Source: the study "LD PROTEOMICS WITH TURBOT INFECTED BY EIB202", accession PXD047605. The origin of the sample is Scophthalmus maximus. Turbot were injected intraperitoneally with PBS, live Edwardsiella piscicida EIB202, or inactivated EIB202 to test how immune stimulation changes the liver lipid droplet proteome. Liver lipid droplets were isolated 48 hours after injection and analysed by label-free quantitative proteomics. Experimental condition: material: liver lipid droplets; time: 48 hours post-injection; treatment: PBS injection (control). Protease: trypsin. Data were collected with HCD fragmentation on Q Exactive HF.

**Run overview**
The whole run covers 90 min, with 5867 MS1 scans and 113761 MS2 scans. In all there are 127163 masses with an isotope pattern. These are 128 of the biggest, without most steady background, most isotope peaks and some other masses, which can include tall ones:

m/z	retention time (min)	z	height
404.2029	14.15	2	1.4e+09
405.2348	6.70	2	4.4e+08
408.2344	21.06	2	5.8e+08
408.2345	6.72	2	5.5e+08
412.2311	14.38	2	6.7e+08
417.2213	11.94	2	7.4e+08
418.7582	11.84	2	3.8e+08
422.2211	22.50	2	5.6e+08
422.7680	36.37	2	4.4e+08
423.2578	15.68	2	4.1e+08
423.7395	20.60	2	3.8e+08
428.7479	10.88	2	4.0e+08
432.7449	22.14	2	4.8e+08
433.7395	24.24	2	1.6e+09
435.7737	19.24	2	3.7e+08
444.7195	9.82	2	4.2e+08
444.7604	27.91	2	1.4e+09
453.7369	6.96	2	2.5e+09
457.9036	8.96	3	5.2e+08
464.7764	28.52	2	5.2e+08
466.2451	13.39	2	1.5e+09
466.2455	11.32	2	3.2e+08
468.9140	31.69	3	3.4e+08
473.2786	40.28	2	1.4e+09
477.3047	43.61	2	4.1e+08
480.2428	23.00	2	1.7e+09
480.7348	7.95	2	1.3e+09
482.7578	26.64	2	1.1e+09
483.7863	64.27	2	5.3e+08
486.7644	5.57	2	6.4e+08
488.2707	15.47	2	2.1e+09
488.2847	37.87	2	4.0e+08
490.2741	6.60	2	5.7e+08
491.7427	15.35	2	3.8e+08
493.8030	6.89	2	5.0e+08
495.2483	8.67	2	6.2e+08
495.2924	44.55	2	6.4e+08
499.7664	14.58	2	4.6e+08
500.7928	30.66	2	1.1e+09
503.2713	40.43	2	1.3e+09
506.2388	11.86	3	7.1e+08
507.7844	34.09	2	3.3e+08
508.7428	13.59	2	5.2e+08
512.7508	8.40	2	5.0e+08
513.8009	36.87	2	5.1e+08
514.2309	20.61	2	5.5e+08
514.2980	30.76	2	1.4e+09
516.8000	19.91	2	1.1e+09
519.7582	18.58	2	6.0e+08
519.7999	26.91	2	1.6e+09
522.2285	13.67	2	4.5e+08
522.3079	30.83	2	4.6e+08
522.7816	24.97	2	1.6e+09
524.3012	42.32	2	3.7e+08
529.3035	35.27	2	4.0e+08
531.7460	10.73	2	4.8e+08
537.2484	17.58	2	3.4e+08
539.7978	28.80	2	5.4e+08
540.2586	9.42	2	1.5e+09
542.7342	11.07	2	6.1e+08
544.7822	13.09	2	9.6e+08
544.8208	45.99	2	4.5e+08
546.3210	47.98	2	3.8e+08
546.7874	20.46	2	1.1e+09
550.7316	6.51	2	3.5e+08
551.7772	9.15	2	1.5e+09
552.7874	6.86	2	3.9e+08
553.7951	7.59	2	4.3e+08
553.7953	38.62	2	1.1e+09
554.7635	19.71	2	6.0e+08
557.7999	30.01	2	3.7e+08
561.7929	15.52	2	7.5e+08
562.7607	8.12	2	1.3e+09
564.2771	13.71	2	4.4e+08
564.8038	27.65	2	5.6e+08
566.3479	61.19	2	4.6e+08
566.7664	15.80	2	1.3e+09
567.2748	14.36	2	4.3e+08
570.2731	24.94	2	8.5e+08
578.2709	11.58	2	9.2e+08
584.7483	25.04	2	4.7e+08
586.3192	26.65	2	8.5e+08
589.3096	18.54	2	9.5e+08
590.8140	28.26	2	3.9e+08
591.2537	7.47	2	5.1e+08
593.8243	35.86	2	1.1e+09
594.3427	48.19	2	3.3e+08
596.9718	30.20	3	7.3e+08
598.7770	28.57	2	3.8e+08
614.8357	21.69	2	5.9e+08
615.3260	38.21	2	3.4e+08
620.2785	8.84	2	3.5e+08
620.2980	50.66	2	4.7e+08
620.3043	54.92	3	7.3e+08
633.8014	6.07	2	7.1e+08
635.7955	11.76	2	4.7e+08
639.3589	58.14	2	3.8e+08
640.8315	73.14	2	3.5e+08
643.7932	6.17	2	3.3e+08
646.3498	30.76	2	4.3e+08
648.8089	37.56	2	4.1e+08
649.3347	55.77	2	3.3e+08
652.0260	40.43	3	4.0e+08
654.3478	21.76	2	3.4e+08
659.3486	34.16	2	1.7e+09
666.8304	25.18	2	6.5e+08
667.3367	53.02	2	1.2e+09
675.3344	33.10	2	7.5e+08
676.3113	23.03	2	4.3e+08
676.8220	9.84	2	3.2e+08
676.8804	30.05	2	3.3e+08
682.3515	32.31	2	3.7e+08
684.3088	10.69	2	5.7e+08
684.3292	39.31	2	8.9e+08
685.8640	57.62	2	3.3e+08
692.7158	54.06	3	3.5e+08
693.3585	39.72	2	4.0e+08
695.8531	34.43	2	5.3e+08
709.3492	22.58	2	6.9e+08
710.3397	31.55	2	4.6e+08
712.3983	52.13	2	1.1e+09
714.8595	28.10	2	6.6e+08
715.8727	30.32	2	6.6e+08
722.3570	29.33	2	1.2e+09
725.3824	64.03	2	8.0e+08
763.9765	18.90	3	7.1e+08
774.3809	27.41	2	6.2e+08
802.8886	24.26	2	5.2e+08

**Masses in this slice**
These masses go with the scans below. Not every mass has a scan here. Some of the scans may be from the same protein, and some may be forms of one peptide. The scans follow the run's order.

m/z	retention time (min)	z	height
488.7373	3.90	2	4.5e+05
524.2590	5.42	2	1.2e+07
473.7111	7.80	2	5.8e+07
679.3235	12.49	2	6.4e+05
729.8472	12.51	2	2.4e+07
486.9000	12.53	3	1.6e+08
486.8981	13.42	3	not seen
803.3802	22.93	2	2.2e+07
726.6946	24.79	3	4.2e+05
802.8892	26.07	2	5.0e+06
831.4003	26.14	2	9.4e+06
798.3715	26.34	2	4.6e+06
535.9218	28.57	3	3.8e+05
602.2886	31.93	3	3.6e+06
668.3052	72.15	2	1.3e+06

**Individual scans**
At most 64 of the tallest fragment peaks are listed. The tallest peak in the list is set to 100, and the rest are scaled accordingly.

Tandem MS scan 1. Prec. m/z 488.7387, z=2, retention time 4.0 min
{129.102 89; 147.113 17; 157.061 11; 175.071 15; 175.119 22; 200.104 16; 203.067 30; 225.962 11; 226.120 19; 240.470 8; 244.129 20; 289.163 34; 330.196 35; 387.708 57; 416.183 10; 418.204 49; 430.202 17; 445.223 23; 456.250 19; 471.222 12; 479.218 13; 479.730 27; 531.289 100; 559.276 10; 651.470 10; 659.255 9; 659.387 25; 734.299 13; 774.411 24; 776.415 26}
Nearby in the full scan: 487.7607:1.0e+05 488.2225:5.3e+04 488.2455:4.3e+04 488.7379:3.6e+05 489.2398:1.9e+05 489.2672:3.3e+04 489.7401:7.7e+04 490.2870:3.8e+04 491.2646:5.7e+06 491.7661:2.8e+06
Top candidate: SDDKLENR
Confidence: 99%
Competing matches: none in contention
From: Hcy-binding domain-containing protein (F2P81_014125, A0A6A4SN23)
Labelled peaks:
m/z 531.289: y4+
m/z 387.708: y6++
m/z 418.204: y3+
m/z 330.196: y5++
m/z 289.163: y2+
m/z 203.067: b2+
m/z 479.730: precursor-H2O++
m/z 659.387: y5+
m/z 774.411: y6+
m/z 445.223: y7++
m/z 175.119: y1+
m/z 244.129: int(DK)
m/z 175.071: a2+
m/z 559.276: b5+

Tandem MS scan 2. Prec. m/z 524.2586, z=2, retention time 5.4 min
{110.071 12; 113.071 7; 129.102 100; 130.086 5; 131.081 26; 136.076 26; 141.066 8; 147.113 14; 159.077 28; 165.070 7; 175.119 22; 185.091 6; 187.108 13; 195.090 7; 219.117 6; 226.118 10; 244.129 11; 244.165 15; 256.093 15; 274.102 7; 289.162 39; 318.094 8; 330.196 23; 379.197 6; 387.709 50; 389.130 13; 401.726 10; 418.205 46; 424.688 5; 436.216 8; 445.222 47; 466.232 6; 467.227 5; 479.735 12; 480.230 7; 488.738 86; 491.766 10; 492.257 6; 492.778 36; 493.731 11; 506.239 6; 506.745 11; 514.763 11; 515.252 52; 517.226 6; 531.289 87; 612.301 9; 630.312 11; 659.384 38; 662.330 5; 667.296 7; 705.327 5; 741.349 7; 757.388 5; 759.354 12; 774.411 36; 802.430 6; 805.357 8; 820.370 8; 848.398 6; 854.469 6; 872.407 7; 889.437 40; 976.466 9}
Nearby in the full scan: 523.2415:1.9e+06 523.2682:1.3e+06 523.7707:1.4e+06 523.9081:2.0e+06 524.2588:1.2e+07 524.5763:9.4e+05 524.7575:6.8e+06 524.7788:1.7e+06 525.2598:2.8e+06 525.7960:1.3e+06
Compared with scan 1, this peptide measures about 71.04 Da heavier. Recurring here: that scan's y2+, y3+, y4+, y5+, y5++, y6+, y6++ and y7++. Shifted by that mass: that scan's b2+ to 274.102 (b3+ here), b5+ to 630.312 (b6+ here).
Top candidate: ASDDKLENR
Confidence: 99%
Competing matches: none in contention
From: Hcy-binding domain-containing protein (F2P81_014125, A0A6A4SN23)
Labelled peaks:
m/z 531.289: y4+
m/z 488.738: y8++
m/z 515.252: precursor-H2O++
m/z 387.709: y6++
m/z 445.222: y7++
m/z 418.205: y3+
m/z 889.437: y7+
m/z 289.162: y2+
m/z 659.384: y5+
m/z 774.411: y6+
m/z 159.077: b2+
m/z 131.081: a2+
m/z 330.196: y5++
m/z 175.119: y1+
m/z 256.093: b3-H2O+
m/z 389.130: b4+
m/z 479.735: y8-H2O++
m/z 759.354: b7+
m/z 630.312: b6+
m/z 244.129: int(DK)
m/z 612.301: b6-H2O+
m/z 976.466: y8+
m/z 318.094: int(SDD)
m/z 436.216: y7-H2O++
m/z 141.066: b2-H2O+
m/z 872.407: y7-NH3+
m/z 480.230: y8-NH3++
m/z 274.102: b3+
m/z 517.226: b5+
m/z 379.197: y6-NH3++
m/z 757.388: y6-NH3+

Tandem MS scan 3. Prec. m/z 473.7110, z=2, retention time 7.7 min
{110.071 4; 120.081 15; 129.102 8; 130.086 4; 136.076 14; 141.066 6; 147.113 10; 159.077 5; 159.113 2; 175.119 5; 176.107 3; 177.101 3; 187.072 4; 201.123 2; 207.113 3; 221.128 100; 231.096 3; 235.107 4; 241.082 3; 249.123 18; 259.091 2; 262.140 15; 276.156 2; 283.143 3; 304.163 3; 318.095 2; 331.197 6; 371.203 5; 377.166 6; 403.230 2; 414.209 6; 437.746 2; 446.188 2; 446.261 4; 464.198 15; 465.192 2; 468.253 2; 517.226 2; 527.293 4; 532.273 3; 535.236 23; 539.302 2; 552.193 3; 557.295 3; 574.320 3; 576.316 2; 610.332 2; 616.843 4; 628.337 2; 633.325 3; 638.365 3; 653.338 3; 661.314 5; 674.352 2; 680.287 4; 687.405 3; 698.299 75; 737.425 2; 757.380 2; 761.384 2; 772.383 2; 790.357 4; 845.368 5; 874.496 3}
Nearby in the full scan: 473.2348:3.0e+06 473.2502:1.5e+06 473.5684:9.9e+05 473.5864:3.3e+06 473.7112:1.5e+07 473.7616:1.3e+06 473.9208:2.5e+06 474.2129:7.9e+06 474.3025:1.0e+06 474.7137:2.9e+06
Top candidate: TFYASDDK
Confidence: 99%
Competing matches: none in contention
From: Hcy-binding domain-containing protein (F2P81_014125, A0A6A4SN23)
Labelled peaks:
m/z 221.128: a2+
m/z 698.299: y6+
m/z 535.236: y5+
m/z 249.123: b2+
m/z 262.140: y2+
m/z 464.198: y4+
m/z 120.081: F immonium
m/z 136.076: Y immonium
m/z 147.113: y1+
m/z 129.102: y1-H2O+
m/z 141.066: int(AS-H2O)
m/z 377.166: y3+
m/z 845.368: y7+
m/z 159.077: int(AS)
m/z 130.086: y1-NH3+
m/z 680.287: y6-H2O+
m/z 235.107: int(YA)
m/z 207.113: int(YA-CO)
m/z 318.095: int(SDD)
m/z 517.226: y5-H2O+
m/z 446.188: y4-H2O+

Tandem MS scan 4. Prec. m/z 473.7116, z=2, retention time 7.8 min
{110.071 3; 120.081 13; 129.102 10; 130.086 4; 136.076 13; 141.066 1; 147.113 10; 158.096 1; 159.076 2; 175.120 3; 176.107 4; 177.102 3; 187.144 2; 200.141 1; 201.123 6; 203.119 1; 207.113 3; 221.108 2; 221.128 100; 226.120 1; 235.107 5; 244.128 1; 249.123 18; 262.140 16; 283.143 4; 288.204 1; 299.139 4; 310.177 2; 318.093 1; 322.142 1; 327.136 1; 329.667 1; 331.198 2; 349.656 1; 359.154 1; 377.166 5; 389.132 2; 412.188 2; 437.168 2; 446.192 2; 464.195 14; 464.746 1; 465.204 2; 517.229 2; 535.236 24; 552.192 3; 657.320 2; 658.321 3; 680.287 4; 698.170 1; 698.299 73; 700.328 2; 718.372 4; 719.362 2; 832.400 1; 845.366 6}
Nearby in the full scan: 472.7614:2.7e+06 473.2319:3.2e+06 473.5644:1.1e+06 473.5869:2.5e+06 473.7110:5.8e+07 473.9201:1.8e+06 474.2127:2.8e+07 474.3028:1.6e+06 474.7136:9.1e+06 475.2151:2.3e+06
Same precursor as scan 3 and at about the same time. The peaks in common include scan 3's b2+, y1+, y2+, y3+, y4+, y5+, y6+ and y7+.
Top candidate: TFYASDDK
Confidence: 99%
Competing matches: none in contention
From: Hcy-binding domain-containing protein (F2P81_014125, A0A6A4SN23)
Labelled peaks:
m/z 221.128: a2+
m/z 698.299: y6+
m/z 535.236: y5+
m/z 249.123: b2+
m/z 262.140: y2+
m/z 464.195: y4+
m/z 136.076: Y immonium
m/z 120.081: F immonium
m/z 129.102: y1-H2O+
m/z 147.113: y1+
m/z 845.366: y7+
m/z 235.107: int(YA)
m/z 377.166: y3+
m/z 130.086: y1-NH3+
m/z 680.287: y6-H2O+
m/z 207.113: int(YA-CO)
m/z 159.076: int(AS)
m/z 517.229: y5-H2O+
m/z 437.168: int(YASD)
m/z 446.192: y4-H2O+
m/z 389.132: int(ASDD)
m/z 412.188: b3+
m/z 244.128: y2-H2O+
m/z 318.093: int(SDD)
m/z 141.066: int(AS-H2O)
m/z 349.656: y6++
m/z 322.142: int(YAS)
m/z 359.154: y3-H2O+

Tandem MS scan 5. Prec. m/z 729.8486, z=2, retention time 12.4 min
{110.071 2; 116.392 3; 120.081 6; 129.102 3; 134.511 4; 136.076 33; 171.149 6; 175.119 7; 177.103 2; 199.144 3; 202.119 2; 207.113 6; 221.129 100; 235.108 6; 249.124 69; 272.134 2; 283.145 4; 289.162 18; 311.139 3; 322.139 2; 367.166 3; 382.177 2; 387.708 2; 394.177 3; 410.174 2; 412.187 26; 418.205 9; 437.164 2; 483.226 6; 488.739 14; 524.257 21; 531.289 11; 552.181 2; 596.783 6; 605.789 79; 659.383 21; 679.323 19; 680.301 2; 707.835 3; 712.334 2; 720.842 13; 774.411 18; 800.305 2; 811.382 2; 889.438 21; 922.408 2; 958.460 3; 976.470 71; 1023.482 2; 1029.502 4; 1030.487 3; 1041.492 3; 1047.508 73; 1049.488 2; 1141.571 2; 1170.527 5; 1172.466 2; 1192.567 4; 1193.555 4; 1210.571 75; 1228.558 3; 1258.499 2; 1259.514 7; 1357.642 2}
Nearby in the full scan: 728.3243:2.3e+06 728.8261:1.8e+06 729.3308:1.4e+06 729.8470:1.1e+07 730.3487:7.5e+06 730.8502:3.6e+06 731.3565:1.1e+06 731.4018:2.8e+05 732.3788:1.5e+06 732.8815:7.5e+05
Relative to scan 2, the neutral mass is about 411.18 Da heavier. Shared peaks include scan 2's y3+, y4+, y5+, y6+, y6++, y7+, y8+ and y8++. Shifted by that mass: scan 2's b4+ to 800.305 (b7+ here), b6+ to 1041.492 (b9+ here), b7+ to 1170.527 (b10+ here).
Top candidate: TFYASDDKLENR
Confidence: 99%
Competing matches: none in contention
From: Hcy-binding domain-containing protein (F2P81_014125, A0A6A4SN23)
Labelled peaks:
m/z 221.129: a2+
m/z 605.789: y10++
m/z 1210.571: y10+
m/z 1047.508: y9+
m/z 976.470: y8+
m/z 249.124: b2+
m/z 136.076: Y immonium
m/z 412.187: b3+
m/z 889.438: y7+
m/z 659.383: y5+
m/z 524.257: y9++
m/z 679.323: y11++
m/z 774.411: y6+
m/z 289.162: y2+
m/z 488.739: y8++
m/z 720.842: precursor-H2O++
m/z 531.289: y4+
m/z 418.205: y3+
m/z 175.119: y1+
m/z 235.108: int(YA)
m/z 483.226: b4+
m/z 120.081: F immonium
m/z 596.783: y10-H2O++
m/z 207.113: int(YA-CO)
m/z 1170.527: b10+
m/z 1192.567: y10-H2O+
m/z 283.145: int(FY-CO)
m/z 1029.502: y9-H2O+
m/z 958.460: y8-H2O+
m/z 1030.487: y9-NH3+
m/z 1041.492: b9+
m/z 394.177: b3-H2O+
m/z 311.139: int(FY)
m/z 387.708: y6++
m/z 437.164: int(YASD)
m/z 322.139: int(YAS)
m/z 272.134: y2-NH3+
m/z 800.305: b7+
m/z 1023.482: b9-H2O+
m/z 382.177: int(FYA)
m/z 1357.642: y11+

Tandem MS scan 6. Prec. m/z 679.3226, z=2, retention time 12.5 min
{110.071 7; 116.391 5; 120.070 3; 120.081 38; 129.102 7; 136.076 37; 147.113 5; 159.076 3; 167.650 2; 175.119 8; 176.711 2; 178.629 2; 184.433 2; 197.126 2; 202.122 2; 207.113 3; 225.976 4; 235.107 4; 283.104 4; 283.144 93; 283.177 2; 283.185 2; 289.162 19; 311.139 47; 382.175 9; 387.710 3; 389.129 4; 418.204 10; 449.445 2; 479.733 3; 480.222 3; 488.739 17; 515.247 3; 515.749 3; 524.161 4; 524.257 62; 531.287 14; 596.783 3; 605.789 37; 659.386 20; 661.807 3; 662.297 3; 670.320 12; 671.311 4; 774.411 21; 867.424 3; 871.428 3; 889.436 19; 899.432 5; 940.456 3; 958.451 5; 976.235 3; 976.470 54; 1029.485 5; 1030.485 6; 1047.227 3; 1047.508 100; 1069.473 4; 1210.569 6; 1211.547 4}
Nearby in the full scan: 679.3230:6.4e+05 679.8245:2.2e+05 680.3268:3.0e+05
Compared with scan 5, the neutral mass is about 101.05 Da lighter. The two peak together, so the shorter may have broken off the longer in the ion source. Recurring here: scan 5's y6++, y7+, y8+, y8++, y9+, y9++, y10+ and y10++. Shifted by that mass: that scan's b3+ to 311.139 (b2+ here), b4+ to 382.175 (b3+ here).
Top candidate: FYASDDKLENR
Confidence: 99%
Competing matches: none in contention
From: Hcy-binding domain-containing protein (F2P81_014125, A0A6A4SN23)
Labelled peaks:
m/z 1047.508: y9+
m/z 283.144: a2+
m/z 524.257: y9++
m/z 976.470: y8+
m/z 311.139: b2+
m/z 120.081: F immonium
m/z 136.076: Y immonium
m/z 605.789: y10++
m/z 774.411: y6+
m/z 659.386: y5+
m/z 889.436: y7+
m/z 289.162: y2+
m/z 488.739: y8++
m/z 531.287: y4+
m/z 670.320: precursor-H2O++
m/z 418.204: y3+
m/z 382.175: b3+
m/z 175.119: y1+
m/z 1030.485: y9-NH3+
m/z 1210.569: y10+
m/z 958.451: y8-H2O+
m/z 235.107: int(YA)
m/z 389.129: int(ASDD)
m/z 207.113: int(YA-CO)
m/z 596.783: y10-H2O++
m/z 515.749: y9-NH3++
m/z 515.247: y9-H2O++
m/z 871.428: y7-H2O+
m/z 480.222: y8-NH3++
m/z 159.076: int(AS)
m/z 387.710: y6++
m/z 479.733: y8-H2O++

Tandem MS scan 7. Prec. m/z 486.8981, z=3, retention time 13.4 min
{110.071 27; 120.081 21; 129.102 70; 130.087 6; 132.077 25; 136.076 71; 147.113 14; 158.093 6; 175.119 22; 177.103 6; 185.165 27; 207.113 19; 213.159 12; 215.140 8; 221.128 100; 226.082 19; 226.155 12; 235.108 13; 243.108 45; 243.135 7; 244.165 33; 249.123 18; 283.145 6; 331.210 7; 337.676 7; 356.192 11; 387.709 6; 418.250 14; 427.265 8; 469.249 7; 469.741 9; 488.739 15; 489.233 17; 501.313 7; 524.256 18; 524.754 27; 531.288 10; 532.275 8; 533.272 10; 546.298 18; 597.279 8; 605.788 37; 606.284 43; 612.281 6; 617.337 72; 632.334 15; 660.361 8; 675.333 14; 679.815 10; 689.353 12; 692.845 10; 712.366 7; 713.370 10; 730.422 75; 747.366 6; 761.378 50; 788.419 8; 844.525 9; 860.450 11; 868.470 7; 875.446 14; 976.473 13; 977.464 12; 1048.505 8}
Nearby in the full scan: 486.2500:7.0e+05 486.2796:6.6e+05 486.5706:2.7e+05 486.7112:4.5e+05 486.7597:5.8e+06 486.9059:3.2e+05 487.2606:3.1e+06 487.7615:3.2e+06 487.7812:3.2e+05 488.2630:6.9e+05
Same neutral mass as scan 5, at another charge. Shared peaks include scan 5's b2+, y1+, y4+, y6++, y8+, y8++, y9++ and y10++.
Top candidate: TFYASDDKLENR
Confidence: 99%
Competing matches: none in contention
From: Hcy-binding domain-containing protein (F2P81_014125, A0A6A4SN23)
Labelled peaks:
m/z 221.128: a2+
m/z 136.076: Y immonium
m/z 606.284: y10++ M+1
m/z 605.788: y10++
m/z 175.119: y1+
m/z 120.081: F immonium
m/z 249.123: b2+
m/z 524.256: y9++
m/z 488.739: y8++
m/z 976.473: y8+
m/z 531.288: y4+
m/z 597.279: y10-NH3++
m/z 387.709: y6++
m/z 158.093: y1-NH3+

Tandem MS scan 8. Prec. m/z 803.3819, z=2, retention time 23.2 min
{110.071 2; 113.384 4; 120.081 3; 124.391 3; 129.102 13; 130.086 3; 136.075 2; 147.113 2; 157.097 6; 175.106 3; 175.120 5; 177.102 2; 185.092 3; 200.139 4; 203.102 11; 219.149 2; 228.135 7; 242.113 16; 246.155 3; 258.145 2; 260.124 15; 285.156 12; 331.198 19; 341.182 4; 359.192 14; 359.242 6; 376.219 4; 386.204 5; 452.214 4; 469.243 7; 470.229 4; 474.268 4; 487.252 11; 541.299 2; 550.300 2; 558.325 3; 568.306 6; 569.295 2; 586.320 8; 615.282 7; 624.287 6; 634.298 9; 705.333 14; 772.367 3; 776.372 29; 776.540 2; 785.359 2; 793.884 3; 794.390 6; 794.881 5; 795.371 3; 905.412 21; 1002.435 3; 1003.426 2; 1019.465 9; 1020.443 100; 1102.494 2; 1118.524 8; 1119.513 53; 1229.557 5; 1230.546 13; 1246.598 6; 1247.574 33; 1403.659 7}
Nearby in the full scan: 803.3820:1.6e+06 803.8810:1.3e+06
Top candidate: TTGVQVN(deam)EAAC(cam)DLAR
Confidence: 99%
Competing matches: none in contention
From: Hcy-binding domain-containing protein (F2P81_014125, A0A6A4SN23)
Labelled peaks:
m/z 1020.443: y9+
m/z 1119.513: y10+
m/z 1247.574: y11+
m/z 776.372: y7+
m/z 905.412: y8+
m/z 331.198: a4+
m/z 242.113: b3-H2O+
m/z 260.124: b3+
m/z 359.192: b4+
m/z 705.333: y6+
m/z 1230.546: y11-NH3+
m/z 129.102: int(GV-CO)
m/z 285.156: int(GVQ)
m/z 203.102: b2+
m/z 487.252: b5+
m/z 634.298: y5+
m/z 586.320: b6+
m/z 1403.659: y13+
m/z 469.243: b5-H2O+
m/z 228.135: int(VQ)
m/z 615.282: y11-H2O++
m/z 624.287: y11++
m/z 157.097: int(GV)
m/z 568.306: b6-H2O+
m/z 359.242: y3+
m/z 1229.557: y11-H2O+
m/z 386.204: int(TGVQ)
m/z 175.120: y1+
m/z 341.182: b4-H2O+
m/z 200.139: int(VQ-CO)
m/z 474.268: y4+
m/z 470.229: b5-NH3+
m/z 185.092: b2-H2O+
m/z 175.106: a2+
m/z 558.325: a6+
m/z 246.155: y2+
m/z 1002.435: y9-H2O+
m/z 258.145: int(TGV)
m/z 1102.494: y10-NH3+
m/z 1003.426: y9-NH3+
m/z 569.295: b6-NH3+

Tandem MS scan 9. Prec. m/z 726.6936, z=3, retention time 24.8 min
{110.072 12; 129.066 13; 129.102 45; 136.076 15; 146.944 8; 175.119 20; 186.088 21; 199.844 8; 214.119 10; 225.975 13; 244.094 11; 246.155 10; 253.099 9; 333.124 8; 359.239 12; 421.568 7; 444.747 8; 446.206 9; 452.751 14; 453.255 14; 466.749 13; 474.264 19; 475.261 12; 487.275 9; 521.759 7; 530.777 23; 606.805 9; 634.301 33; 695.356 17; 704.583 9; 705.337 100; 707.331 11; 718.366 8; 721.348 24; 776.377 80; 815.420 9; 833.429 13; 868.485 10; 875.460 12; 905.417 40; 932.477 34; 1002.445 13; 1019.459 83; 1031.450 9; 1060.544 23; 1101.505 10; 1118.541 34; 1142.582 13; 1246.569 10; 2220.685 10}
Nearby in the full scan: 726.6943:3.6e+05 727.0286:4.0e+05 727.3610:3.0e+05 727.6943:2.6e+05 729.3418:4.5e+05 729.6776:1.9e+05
Compared with scan 8, the neutral mass is about 572.31 Da heavier. The peaks in common include scan 8's y1+, y2+, y3+, y4+, y5+, y6+, y7+ and y8+.
Top candidate: GQM(ox)LKTTGVQVNEAAC(cam)DLAR
Confidence: 99%
Competing matches: none in contention
From: Hcy-binding domain-containing protein (F2P81_014125, A0A6A4SN23)
Labelled peaks:
m/z 705.337: y6+
m/z 1019.459: y9+
m/z 776.377: y7+
m/z 905.417: y8+
m/z 1118.541: y10+
m/z 932.477: b9+
m/z 634.301: y5+
m/z 530.777: b10++
m/z 1060.544: b10+
m/z 186.088: b2+
m/z 175.119: y1+
m/z 474.264: y4+
m/z 466.749: b9++
m/z 833.429: b8+
m/z 1002.445: y9-NH3+
m/z 1142.582: b11-NH3+
m/z 359.239: y3+
m/z 244.094: int(NE)
m/z 246.155: y2+
m/z 214.119: int(VN)
m/z 1246.569: y11+
m/z 868.485: b9-CH4SO+
m/z 1101.505: y10-NH3+
m/z 446.206: b4+
m/z 815.420: b8-H2O+
m/z 333.124: b3+

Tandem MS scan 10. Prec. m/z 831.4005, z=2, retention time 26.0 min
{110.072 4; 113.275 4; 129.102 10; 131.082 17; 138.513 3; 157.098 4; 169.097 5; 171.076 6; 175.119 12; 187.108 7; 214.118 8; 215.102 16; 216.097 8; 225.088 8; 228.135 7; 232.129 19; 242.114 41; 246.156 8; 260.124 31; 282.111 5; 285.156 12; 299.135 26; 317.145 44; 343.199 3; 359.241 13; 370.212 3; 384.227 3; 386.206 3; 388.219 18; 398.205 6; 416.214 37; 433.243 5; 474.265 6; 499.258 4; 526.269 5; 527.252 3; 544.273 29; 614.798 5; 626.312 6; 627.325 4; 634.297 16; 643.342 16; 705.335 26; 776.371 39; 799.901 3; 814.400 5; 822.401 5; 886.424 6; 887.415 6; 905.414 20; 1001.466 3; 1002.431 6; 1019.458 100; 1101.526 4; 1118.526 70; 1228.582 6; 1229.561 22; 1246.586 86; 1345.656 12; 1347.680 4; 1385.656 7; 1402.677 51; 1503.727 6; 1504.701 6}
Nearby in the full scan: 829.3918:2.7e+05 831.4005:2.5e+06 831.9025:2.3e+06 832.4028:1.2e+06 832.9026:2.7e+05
Against scan 8, this peptide measures about 56.04 Da heavier. Recurring here: that scan's y1+, y2+, y3+, y4+, y5+, y6+, y7+ and y8+.
Top candidate: (cam)-TTGVQVNEAAC(cam)DLAR
Confidence: 75%
Competing matches: none of these - 25%
From: Hcy-binding domain-containing protein (F2P81_014125, A0A6A4SN23), if the peptide is right
Labelled peaks:
m/z 1019.458: y9+
m/z 1246.586: y11+
m/z 1118.526: y10+
m/z 1402.677: y13+
m/z 317.145: b3+
m/z 242.114: b2-H2O+
m/z 776.371: y7+
m/z 416.214: b4+
m/z 260.124: b2+
m/z 544.273: b5+
m/z 299.135: b3-H2O+
m/z 705.335: y6+
m/z 1229.561: y11-NH3+
m/z 905.414: y8+
m/z 232.129: a2+
m/z 388.219: a4+
m/z 131.082: a1+
m/z 634.297: y5+
m/z 643.342: b6+
m/z 359.241: y3+
m/z 1345.656: y12+
m/z 285.156: int(GVQ)
m/z 175.119: y1+
m/z 129.102: int(GV-CO)
m/z 246.156: y2+
m/z 214.118: int(VN)
m/z 1385.656: y13-NH3+
m/z 228.135: int(VQ)
m/z 1228.582: y11-H2O+
m/z 474.265: y4+
m/z 398.205: b4-H2O+
m/z 1503.727: y14+
m/z 626.312: b6-NH3+
m/z 886.424: b8+
m/z 1002.431: y9-NH3+
m/z 822.401: precursor-H2O++
m/z 157.098: int(GV)
m/z 384.227: int(GVQV)
m/z 527.252: b5-NH3+
m/z 386.206: int(TGVQ)

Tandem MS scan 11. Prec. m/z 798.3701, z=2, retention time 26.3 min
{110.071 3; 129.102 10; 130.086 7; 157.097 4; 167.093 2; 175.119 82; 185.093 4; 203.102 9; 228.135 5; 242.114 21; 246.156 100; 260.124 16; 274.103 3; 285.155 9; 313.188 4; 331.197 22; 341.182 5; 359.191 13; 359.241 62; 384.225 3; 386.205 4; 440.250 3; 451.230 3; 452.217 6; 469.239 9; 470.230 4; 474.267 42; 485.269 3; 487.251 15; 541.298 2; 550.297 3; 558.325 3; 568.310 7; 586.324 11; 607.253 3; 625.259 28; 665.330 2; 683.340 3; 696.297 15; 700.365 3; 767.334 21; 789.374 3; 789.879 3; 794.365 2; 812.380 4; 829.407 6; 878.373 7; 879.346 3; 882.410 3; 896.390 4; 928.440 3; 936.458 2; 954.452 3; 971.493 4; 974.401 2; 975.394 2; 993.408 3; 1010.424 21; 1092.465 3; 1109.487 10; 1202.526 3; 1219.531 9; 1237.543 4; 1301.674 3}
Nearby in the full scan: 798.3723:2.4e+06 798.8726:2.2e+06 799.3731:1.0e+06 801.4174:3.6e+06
Compared with scan 8, the neutral mass is about 10.02 Da lighter. The peaks in common include that scan's b3+, b4+, b5+, b6+, y1+, y2+, y3+ and y4+. Shifted by that mass: that scan's y9+ to 1010.424, y10+ to 1109.487, y11+ to 1237.543.
Top candidate: TTGVQVNEAAC(triox)DLAR
Confidence: 90%
Competing matches: none in contention
From: Hcy-binding domain-containing protein (F2P81_014125, A0A6A4SN23)
Labelled peaks:
m/z 246.156: y2+
m/z 175.119: y1+
m/z 359.241: y3+
m/z 474.267: y4+
m/z 625.259: y5+
m/z 331.197: a4+
m/z 767.334: y7+
m/z 242.114: b3-H2O+
m/z 1010.424: y9+
m/z 260.124: b3+
m/z 696.297: y6+
m/z 487.251: b5+
m/z 359.191: b4+
m/z 586.324: b6+
m/z 129.102: int(GV-CO)
m/z 1109.487: y10+
m/z 285.155: int(GVQ)
m/z 1219.531: y11-H2O+
m/z 203.102: b2+
m/z 469.239: b5-H2O+
m/z 878.373: y8-H2O+
m/z 568.310: b6-H2O+
m/z 829.407: b8+
m/z 228.135: int(VQ)
m/z 341.182: b4-H2O+
m/z 1237.543: y11+
m/z 896.390: y8+
m/z 470.230: b5-NH3+
m/z 386.205: int(TGVQ)
m/z 157.097: int(GV)
m/z 185.093: b2-H2O+
m/z 971.493: b10+
m/z 812.380: b8-NH3+
m/z 683.340: b7-NH3+
m/z 789.879: precursor-H2O++ M+1
m/z 384.225: int(GVQV)
m/z 558.325: a6+
m/z 993.408: y9-NH3+
m/z 954.452: b10-NH3+
m/z 607.253: y5-H2O+
m/z 789.374: precursor-H2O++
m/z 879.346: y8-NH3+
m/z 700.365: b7+
m/z 1092.465: y10-NH3+

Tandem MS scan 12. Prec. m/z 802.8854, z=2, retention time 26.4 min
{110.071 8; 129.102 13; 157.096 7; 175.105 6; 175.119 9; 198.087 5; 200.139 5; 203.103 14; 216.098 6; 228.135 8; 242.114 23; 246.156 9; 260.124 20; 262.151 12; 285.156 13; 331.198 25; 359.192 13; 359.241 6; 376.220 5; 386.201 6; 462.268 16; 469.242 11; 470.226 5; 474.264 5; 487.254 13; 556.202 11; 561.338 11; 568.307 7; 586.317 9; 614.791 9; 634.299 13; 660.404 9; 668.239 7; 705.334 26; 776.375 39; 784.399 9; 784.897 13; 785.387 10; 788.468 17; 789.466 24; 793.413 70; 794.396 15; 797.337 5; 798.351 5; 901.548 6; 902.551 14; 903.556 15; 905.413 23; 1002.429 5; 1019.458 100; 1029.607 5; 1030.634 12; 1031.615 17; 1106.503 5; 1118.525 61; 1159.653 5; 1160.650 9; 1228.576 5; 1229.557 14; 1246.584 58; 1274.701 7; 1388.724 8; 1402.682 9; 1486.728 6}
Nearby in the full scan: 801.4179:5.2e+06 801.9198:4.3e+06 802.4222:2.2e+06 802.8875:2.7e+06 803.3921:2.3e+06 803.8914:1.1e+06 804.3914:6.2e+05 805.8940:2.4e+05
Relative to scan 8, the neutral mass is about 0.99 Da lighter. Recurring here: scan 8's y1+, y2+, y3+, y4+, y5+, y6+, y7+ and y8+. Moved by the same mass: scan 8's y9+ to 1019.458, y10+ to 1118.525, y11+ to 1246.584, y13+ to 1402.682.
Top candidate: TTGVQVNEAAC(cam)DLAR
Confidence: 99%
Competing matches: none in contention
From: Hcy-binding domain-containing protein (F2P81_014125, A0A6A4SN23)
Labelled peaks:
m/z 1019.458: y9+
m/z 1118.525: y10+
m/z 1246.584: y11+
m/z 776.375: y7+
m/z 705.334: y6+
m/z 331.198: a4+
m/z 905.413: y8+
m/z 242.114: b3-H2O+
m/z 260.124: b3+
m/z 1229.557: y11-NH3+
m/z 203.103: b2+
m/z 285.156: int(GVQ)
m/z 359.192: b4+
m/z 129.102: int(GV-CO)
m/z 634.299: y5+
m/z 487.254: b5+
m/z 469.242: b5-H2O+
m/z 1402.682: y13+
m/z 614.791: y11-H2O++
m/z 175.119: y1+
m/z 586.317: b6+
m/z 246.156: y2+
m/z 228.135: int(VQ)
m/z 568.307: b6-H2O+
m/z 157.096: int(GV)
m/z 175.105: a2+
m/z 359.241: y3+
m/z 386.201: int(TGVQ)
m/z 474.264: y4+
m/z 1002.429: y9-NH3+
m/z 470.226: b5-NH3+
m/z 1228.576: y11-H2O+
m/z 200.139: int(VQ-CO)
Likely also present: QSNNEQIQVVSISR (2+, m/z 801.42): b2+ 216.098, y2+ 262.151, y4+ 462.268, y5+ 561.338, y6+ 660.404, y7+ 788.468, y8+ 901.548, y9+ 1029.607

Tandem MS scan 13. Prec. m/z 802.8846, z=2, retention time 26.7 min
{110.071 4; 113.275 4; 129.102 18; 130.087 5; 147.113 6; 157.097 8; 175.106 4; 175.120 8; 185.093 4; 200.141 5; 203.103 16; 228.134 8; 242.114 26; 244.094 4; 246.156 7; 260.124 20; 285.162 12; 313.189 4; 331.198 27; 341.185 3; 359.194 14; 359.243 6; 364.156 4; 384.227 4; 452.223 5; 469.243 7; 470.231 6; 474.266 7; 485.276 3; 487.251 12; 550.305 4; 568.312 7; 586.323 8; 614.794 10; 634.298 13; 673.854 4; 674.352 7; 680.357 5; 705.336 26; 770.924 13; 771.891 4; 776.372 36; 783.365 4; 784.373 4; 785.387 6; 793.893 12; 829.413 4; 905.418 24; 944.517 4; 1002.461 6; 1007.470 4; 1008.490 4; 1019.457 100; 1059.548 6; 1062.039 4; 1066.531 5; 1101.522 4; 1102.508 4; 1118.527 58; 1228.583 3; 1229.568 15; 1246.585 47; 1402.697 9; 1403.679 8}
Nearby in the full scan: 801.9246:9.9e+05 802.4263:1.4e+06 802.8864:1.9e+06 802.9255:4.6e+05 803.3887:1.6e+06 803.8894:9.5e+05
The same precursor as scan 12 and at about the same time. Recurring here: that scan's y4+, y5+, y6+, y7+, y8+, y9+, y10+ and y11+.
Top candidate: TTGVQVNEAAC(cam)DLAR
Confidence: 90%
Competing matches: none in contention
From: Hcy-binding domain-containing protein (F2P81_014125, A0A6A4SN23)
Labelled peaks:
m/z 1019.457: y9+
m/z 1118.527: y10+
m/z 1246.585: y11+
m/z 776.372: y7+
m/z 331.198: a4+
m/z 705.336: y6+
m/z 242.114: b3-H2O+
m/z 905.418: y8+
m/z 260.124: b3+
m/z 129.102: int(GV-CO)
m/z 203.103: b2+
m/z 1229.568: y11-NH3+
m/z 359.194: b4+
m/z 634.298: y5+
m/z 487.251: b5+
m/z 793.893: precursor-H2O++
m/z 614.794: y11-H2O++
m/z 175.120: y1+
m/z 228.134: int(VQ)
m/z 157.097: int(GV)
m/z 586.323: b6+
m/z 469.243: b5-H2O+
m/z 474.266: y4+
m/z 246.156: y2+
m/z 568.312: b6-H2O+
m/z 359.243: y3+
m/z 470.231: b5-NH3+
m/z 200.141: int(VQ-CO)
m/z 244.094: int(NE)
m/z 384.227: int(GVQV)
m/z 185.093: b2-H2O+
m/z 175.106: a2+
m/z 829.413: b8+
m/z 1228.583: y11-H2O+
m/z 341.185: b4-H2O+

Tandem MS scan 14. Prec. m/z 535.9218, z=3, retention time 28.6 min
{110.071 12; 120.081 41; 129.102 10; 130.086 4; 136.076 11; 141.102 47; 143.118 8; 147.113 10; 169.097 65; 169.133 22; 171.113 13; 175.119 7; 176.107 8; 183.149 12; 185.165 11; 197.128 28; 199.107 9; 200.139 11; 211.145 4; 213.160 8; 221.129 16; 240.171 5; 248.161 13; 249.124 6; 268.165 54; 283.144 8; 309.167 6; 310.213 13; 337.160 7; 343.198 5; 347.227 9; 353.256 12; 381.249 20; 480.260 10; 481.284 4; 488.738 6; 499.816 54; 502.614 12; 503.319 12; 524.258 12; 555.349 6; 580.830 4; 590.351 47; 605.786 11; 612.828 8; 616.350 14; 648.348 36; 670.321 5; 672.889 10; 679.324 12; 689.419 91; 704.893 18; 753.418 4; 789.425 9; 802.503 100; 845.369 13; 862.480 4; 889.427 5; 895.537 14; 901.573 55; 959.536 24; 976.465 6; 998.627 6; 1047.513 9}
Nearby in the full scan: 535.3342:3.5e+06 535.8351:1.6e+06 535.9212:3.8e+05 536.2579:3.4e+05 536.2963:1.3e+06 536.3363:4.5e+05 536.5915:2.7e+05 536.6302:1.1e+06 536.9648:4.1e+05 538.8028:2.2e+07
Relative to scan 5, this peptide measures about 147.06 Da heavier. The peaks in common include that scan's y1+, y7+, y8+, y8++, y9+, y9++, y10++ and y11++.
Top candidate: FTFYASDDKLENR
Confidence: 70%
Competing matches: none of these - 30%
From: Hcy-binding domain-containing protein (F2P81_014125, A0A6A4SN23), if the peptide is right
Labelled peaks:
m/z 120.081: F immonium
m/z 221.129: a2+
m/z 524.258: y9++
m/z 679.324: y11++
m/z 605.786: y10++
m/z 136.076: Y immonium
m/z 1047.513: y9+
m/z 175.119: y1+
m/z 249.124: b2+
m/z 976.465: y8+
m/z 488.738: y8++
m/z 670.321: y11-H2O++
m/z 889.427: y7+

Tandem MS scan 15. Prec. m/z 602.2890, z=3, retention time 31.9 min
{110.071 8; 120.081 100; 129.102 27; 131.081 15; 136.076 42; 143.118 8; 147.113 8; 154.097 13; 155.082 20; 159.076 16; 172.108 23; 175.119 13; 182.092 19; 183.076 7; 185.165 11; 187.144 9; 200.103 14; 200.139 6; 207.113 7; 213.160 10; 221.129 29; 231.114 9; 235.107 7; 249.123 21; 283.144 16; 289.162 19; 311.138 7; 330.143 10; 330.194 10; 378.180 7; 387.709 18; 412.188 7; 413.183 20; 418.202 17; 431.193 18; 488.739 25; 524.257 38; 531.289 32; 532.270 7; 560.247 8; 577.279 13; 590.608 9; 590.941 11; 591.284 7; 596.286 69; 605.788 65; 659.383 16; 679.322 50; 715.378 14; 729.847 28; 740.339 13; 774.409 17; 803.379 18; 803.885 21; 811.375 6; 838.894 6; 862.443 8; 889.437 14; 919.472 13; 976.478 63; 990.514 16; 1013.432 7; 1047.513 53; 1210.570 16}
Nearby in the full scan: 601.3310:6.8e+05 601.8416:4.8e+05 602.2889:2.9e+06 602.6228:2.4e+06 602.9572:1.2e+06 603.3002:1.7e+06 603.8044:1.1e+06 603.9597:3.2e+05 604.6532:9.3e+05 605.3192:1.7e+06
Compared with scan 5, this peptide measures about 346.16 Da heavier. Shared peaks include that scan's y7+, y8+, y8++, y9+, y9++, y10+, y10++ and y11++.
Top candidate: QAFTFYASDDKLENR
Confidence: 99%
Competing matches: none in contention
From: Hcy-binding domain-containing protein (F2P81_014125, A0A6A4SN23)
Labelled peaks:
m/z 120.081: F immonium
m/z 596.286: precursor-H2O+++
m/z 605.788: y10++
m/z 976.478: y8+
m/z 1047.513: y9+
m/z 679.322: y11++
m/z 136.076: Y immonium
m/z 524.257: y9++
m/z 531.289: y4+
m/z 221.129: int(FT-CO)
m/z 729.847: y12++
m/z 488.739: y8++
m/z 172.108: a2+
m/z 803.885: y13++ M+1
m/z 249.123: int(FT)
m/z 289.162: y2+
m/z 182.092: b2-H2O+
m/z 387.709: y6++
m/z 803.379: y13++
m/z 431.193: b4-NH3+
m/z 774.409: y6+
m/z 418.202: y3+
m/z 659.383: y5+
m/z 1210.570: y10+
m/z 159.076: int(AS)
m/z 283.144: int(FY-CO)
m/z 131.081: int(AS-CO)
m/z 889.437: y7+
m/z 200.103: b2+
m/z 577.279: b5-H2O+
m/z 175.119: y1+
m/z 740.339: b6-H2O+
m/z 330.143: b3-NH3+
m/z 330.194: y5++
m/z 231.114: int(FT-H2O)
m/z 311.138: int(FY)
m/z 183.076: b2-NH3+
m/z 207.113: int(YA-CO)
m/z 412.188: int(TFY)
m/z 235.107: int(YA)
m/z 1013.432: b9-H2O+
m/z 838.894: y14++
m/z 811.375: b7-H2O+

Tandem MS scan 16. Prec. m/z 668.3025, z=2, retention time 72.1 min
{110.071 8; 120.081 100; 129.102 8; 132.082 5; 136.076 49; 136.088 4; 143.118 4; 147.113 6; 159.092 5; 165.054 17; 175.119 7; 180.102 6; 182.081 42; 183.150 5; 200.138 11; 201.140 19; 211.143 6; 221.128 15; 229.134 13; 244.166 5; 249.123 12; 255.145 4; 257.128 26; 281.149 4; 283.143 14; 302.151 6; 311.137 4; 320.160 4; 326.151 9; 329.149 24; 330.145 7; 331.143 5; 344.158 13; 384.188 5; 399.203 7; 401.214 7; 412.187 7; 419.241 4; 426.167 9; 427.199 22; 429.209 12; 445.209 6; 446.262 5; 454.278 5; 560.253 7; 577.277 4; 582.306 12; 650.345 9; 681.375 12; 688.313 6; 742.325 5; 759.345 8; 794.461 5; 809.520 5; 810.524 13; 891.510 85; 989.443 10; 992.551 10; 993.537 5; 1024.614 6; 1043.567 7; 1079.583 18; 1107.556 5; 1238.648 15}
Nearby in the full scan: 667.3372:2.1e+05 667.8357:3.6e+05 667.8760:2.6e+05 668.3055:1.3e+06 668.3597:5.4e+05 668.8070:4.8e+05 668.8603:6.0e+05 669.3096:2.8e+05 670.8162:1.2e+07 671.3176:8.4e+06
Top candidate: AGSNVMQAFTFY
Confidence: 99%
Competing matches: none in contention
From: Hcy-binding domain-containing protein (F2P81_014125, A0A6A4SN23)
Labelled peaks:
m/z 120.081: F immonium
m/z 136.076: Y immonium
m/z 182.081: y1+
m/z 329.149: y2+
m/z 429.209: b5+
m/z 989.443: b10-H2O+
m/z 759.345: b8+
m/z 330.145: b4+
m/z 412.187: b5-NH3+
m/z 560.253: b6+
m/z 401.214: a5+
m/z 688.313: b7+
m/z 302.151: int(AFT-H2O)
m/z 742.325: b8-NH3+
m/z 331.143: int(MQA)
m/z 320.160: int(AFT)
m/z 577.277: y4+

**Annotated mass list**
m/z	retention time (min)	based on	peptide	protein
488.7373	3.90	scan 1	SDDKLENR	Hcy-binding domain-containing protein (A0A6A4SN23)
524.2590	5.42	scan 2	ASDDKLENR	Hcy-binding domain-containing protein (A0A6A4SN23)
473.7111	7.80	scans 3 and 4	TFYASDDK	Hcy-binding domain-containing protein (A0A6A4SN23)
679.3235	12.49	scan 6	FYASDDKLENR	Hcy-binding domain-containing protein (A0A6A4SN23)
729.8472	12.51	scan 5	TFYASDDKLENR	Hcy-binding domain-containing protein (A0A6A4SN23)
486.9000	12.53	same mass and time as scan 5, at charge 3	TFYASDDKLENR	Hcy-binding domain-containing protein (A0A6A4SN23)
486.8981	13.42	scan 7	TFYASDDKLENR	Hcy-binding domain-containing protein (A0A6A4SN23)
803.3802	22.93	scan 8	TTGVQVN(deam)EAAC(cam)DLAR	Hcy-binding domain-containing protein (A0A6A4SN23)
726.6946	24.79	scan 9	GQM(ox)LKTTGVQVNEAAC(cam)DLAR	Hcy-binding domain-containing protein (A0A6A4SN23)
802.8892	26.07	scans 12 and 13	TTGVQVNEAAC(cam)DLAR	Hcy-binding domain-containing protein (A0A6A4SN23)
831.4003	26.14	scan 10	(cam)-TTGVQVNEAAC(cam)DLAR (uncertain)	Hcy-binding domain-containing protein (A0A6A4SN23), if the peptide is right
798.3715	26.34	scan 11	TTGVQVNEAAC(triox)DLAR	Hcy-binding domain-containing protein (A0A6A4SN23)
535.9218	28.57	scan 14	FTFYASDDKLENR (uncertain)	Hcy-binding domain-containing protein (A0A6A4SN23), if the peptide is right
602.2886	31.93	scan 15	QAFTFYASDDKLENR	Hcy-binding domain-containing protein (A0A6A4SN23)
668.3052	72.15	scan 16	AGSNVMQAFTFY	Hcy-binding domain-containing protein (A0A6A4SN23)

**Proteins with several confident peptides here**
- Scans 1, 2, 3, 4, 5, 6, 7, 8, 9, 11, 12, 13, 15 and 16: 9 peptides of Hcy-binding domain-containing protein (F2P81_014125, A0A6A4SN23). These scans cover residues 102-142 of its 442 residues. Scans 10 and 14 may belong here too.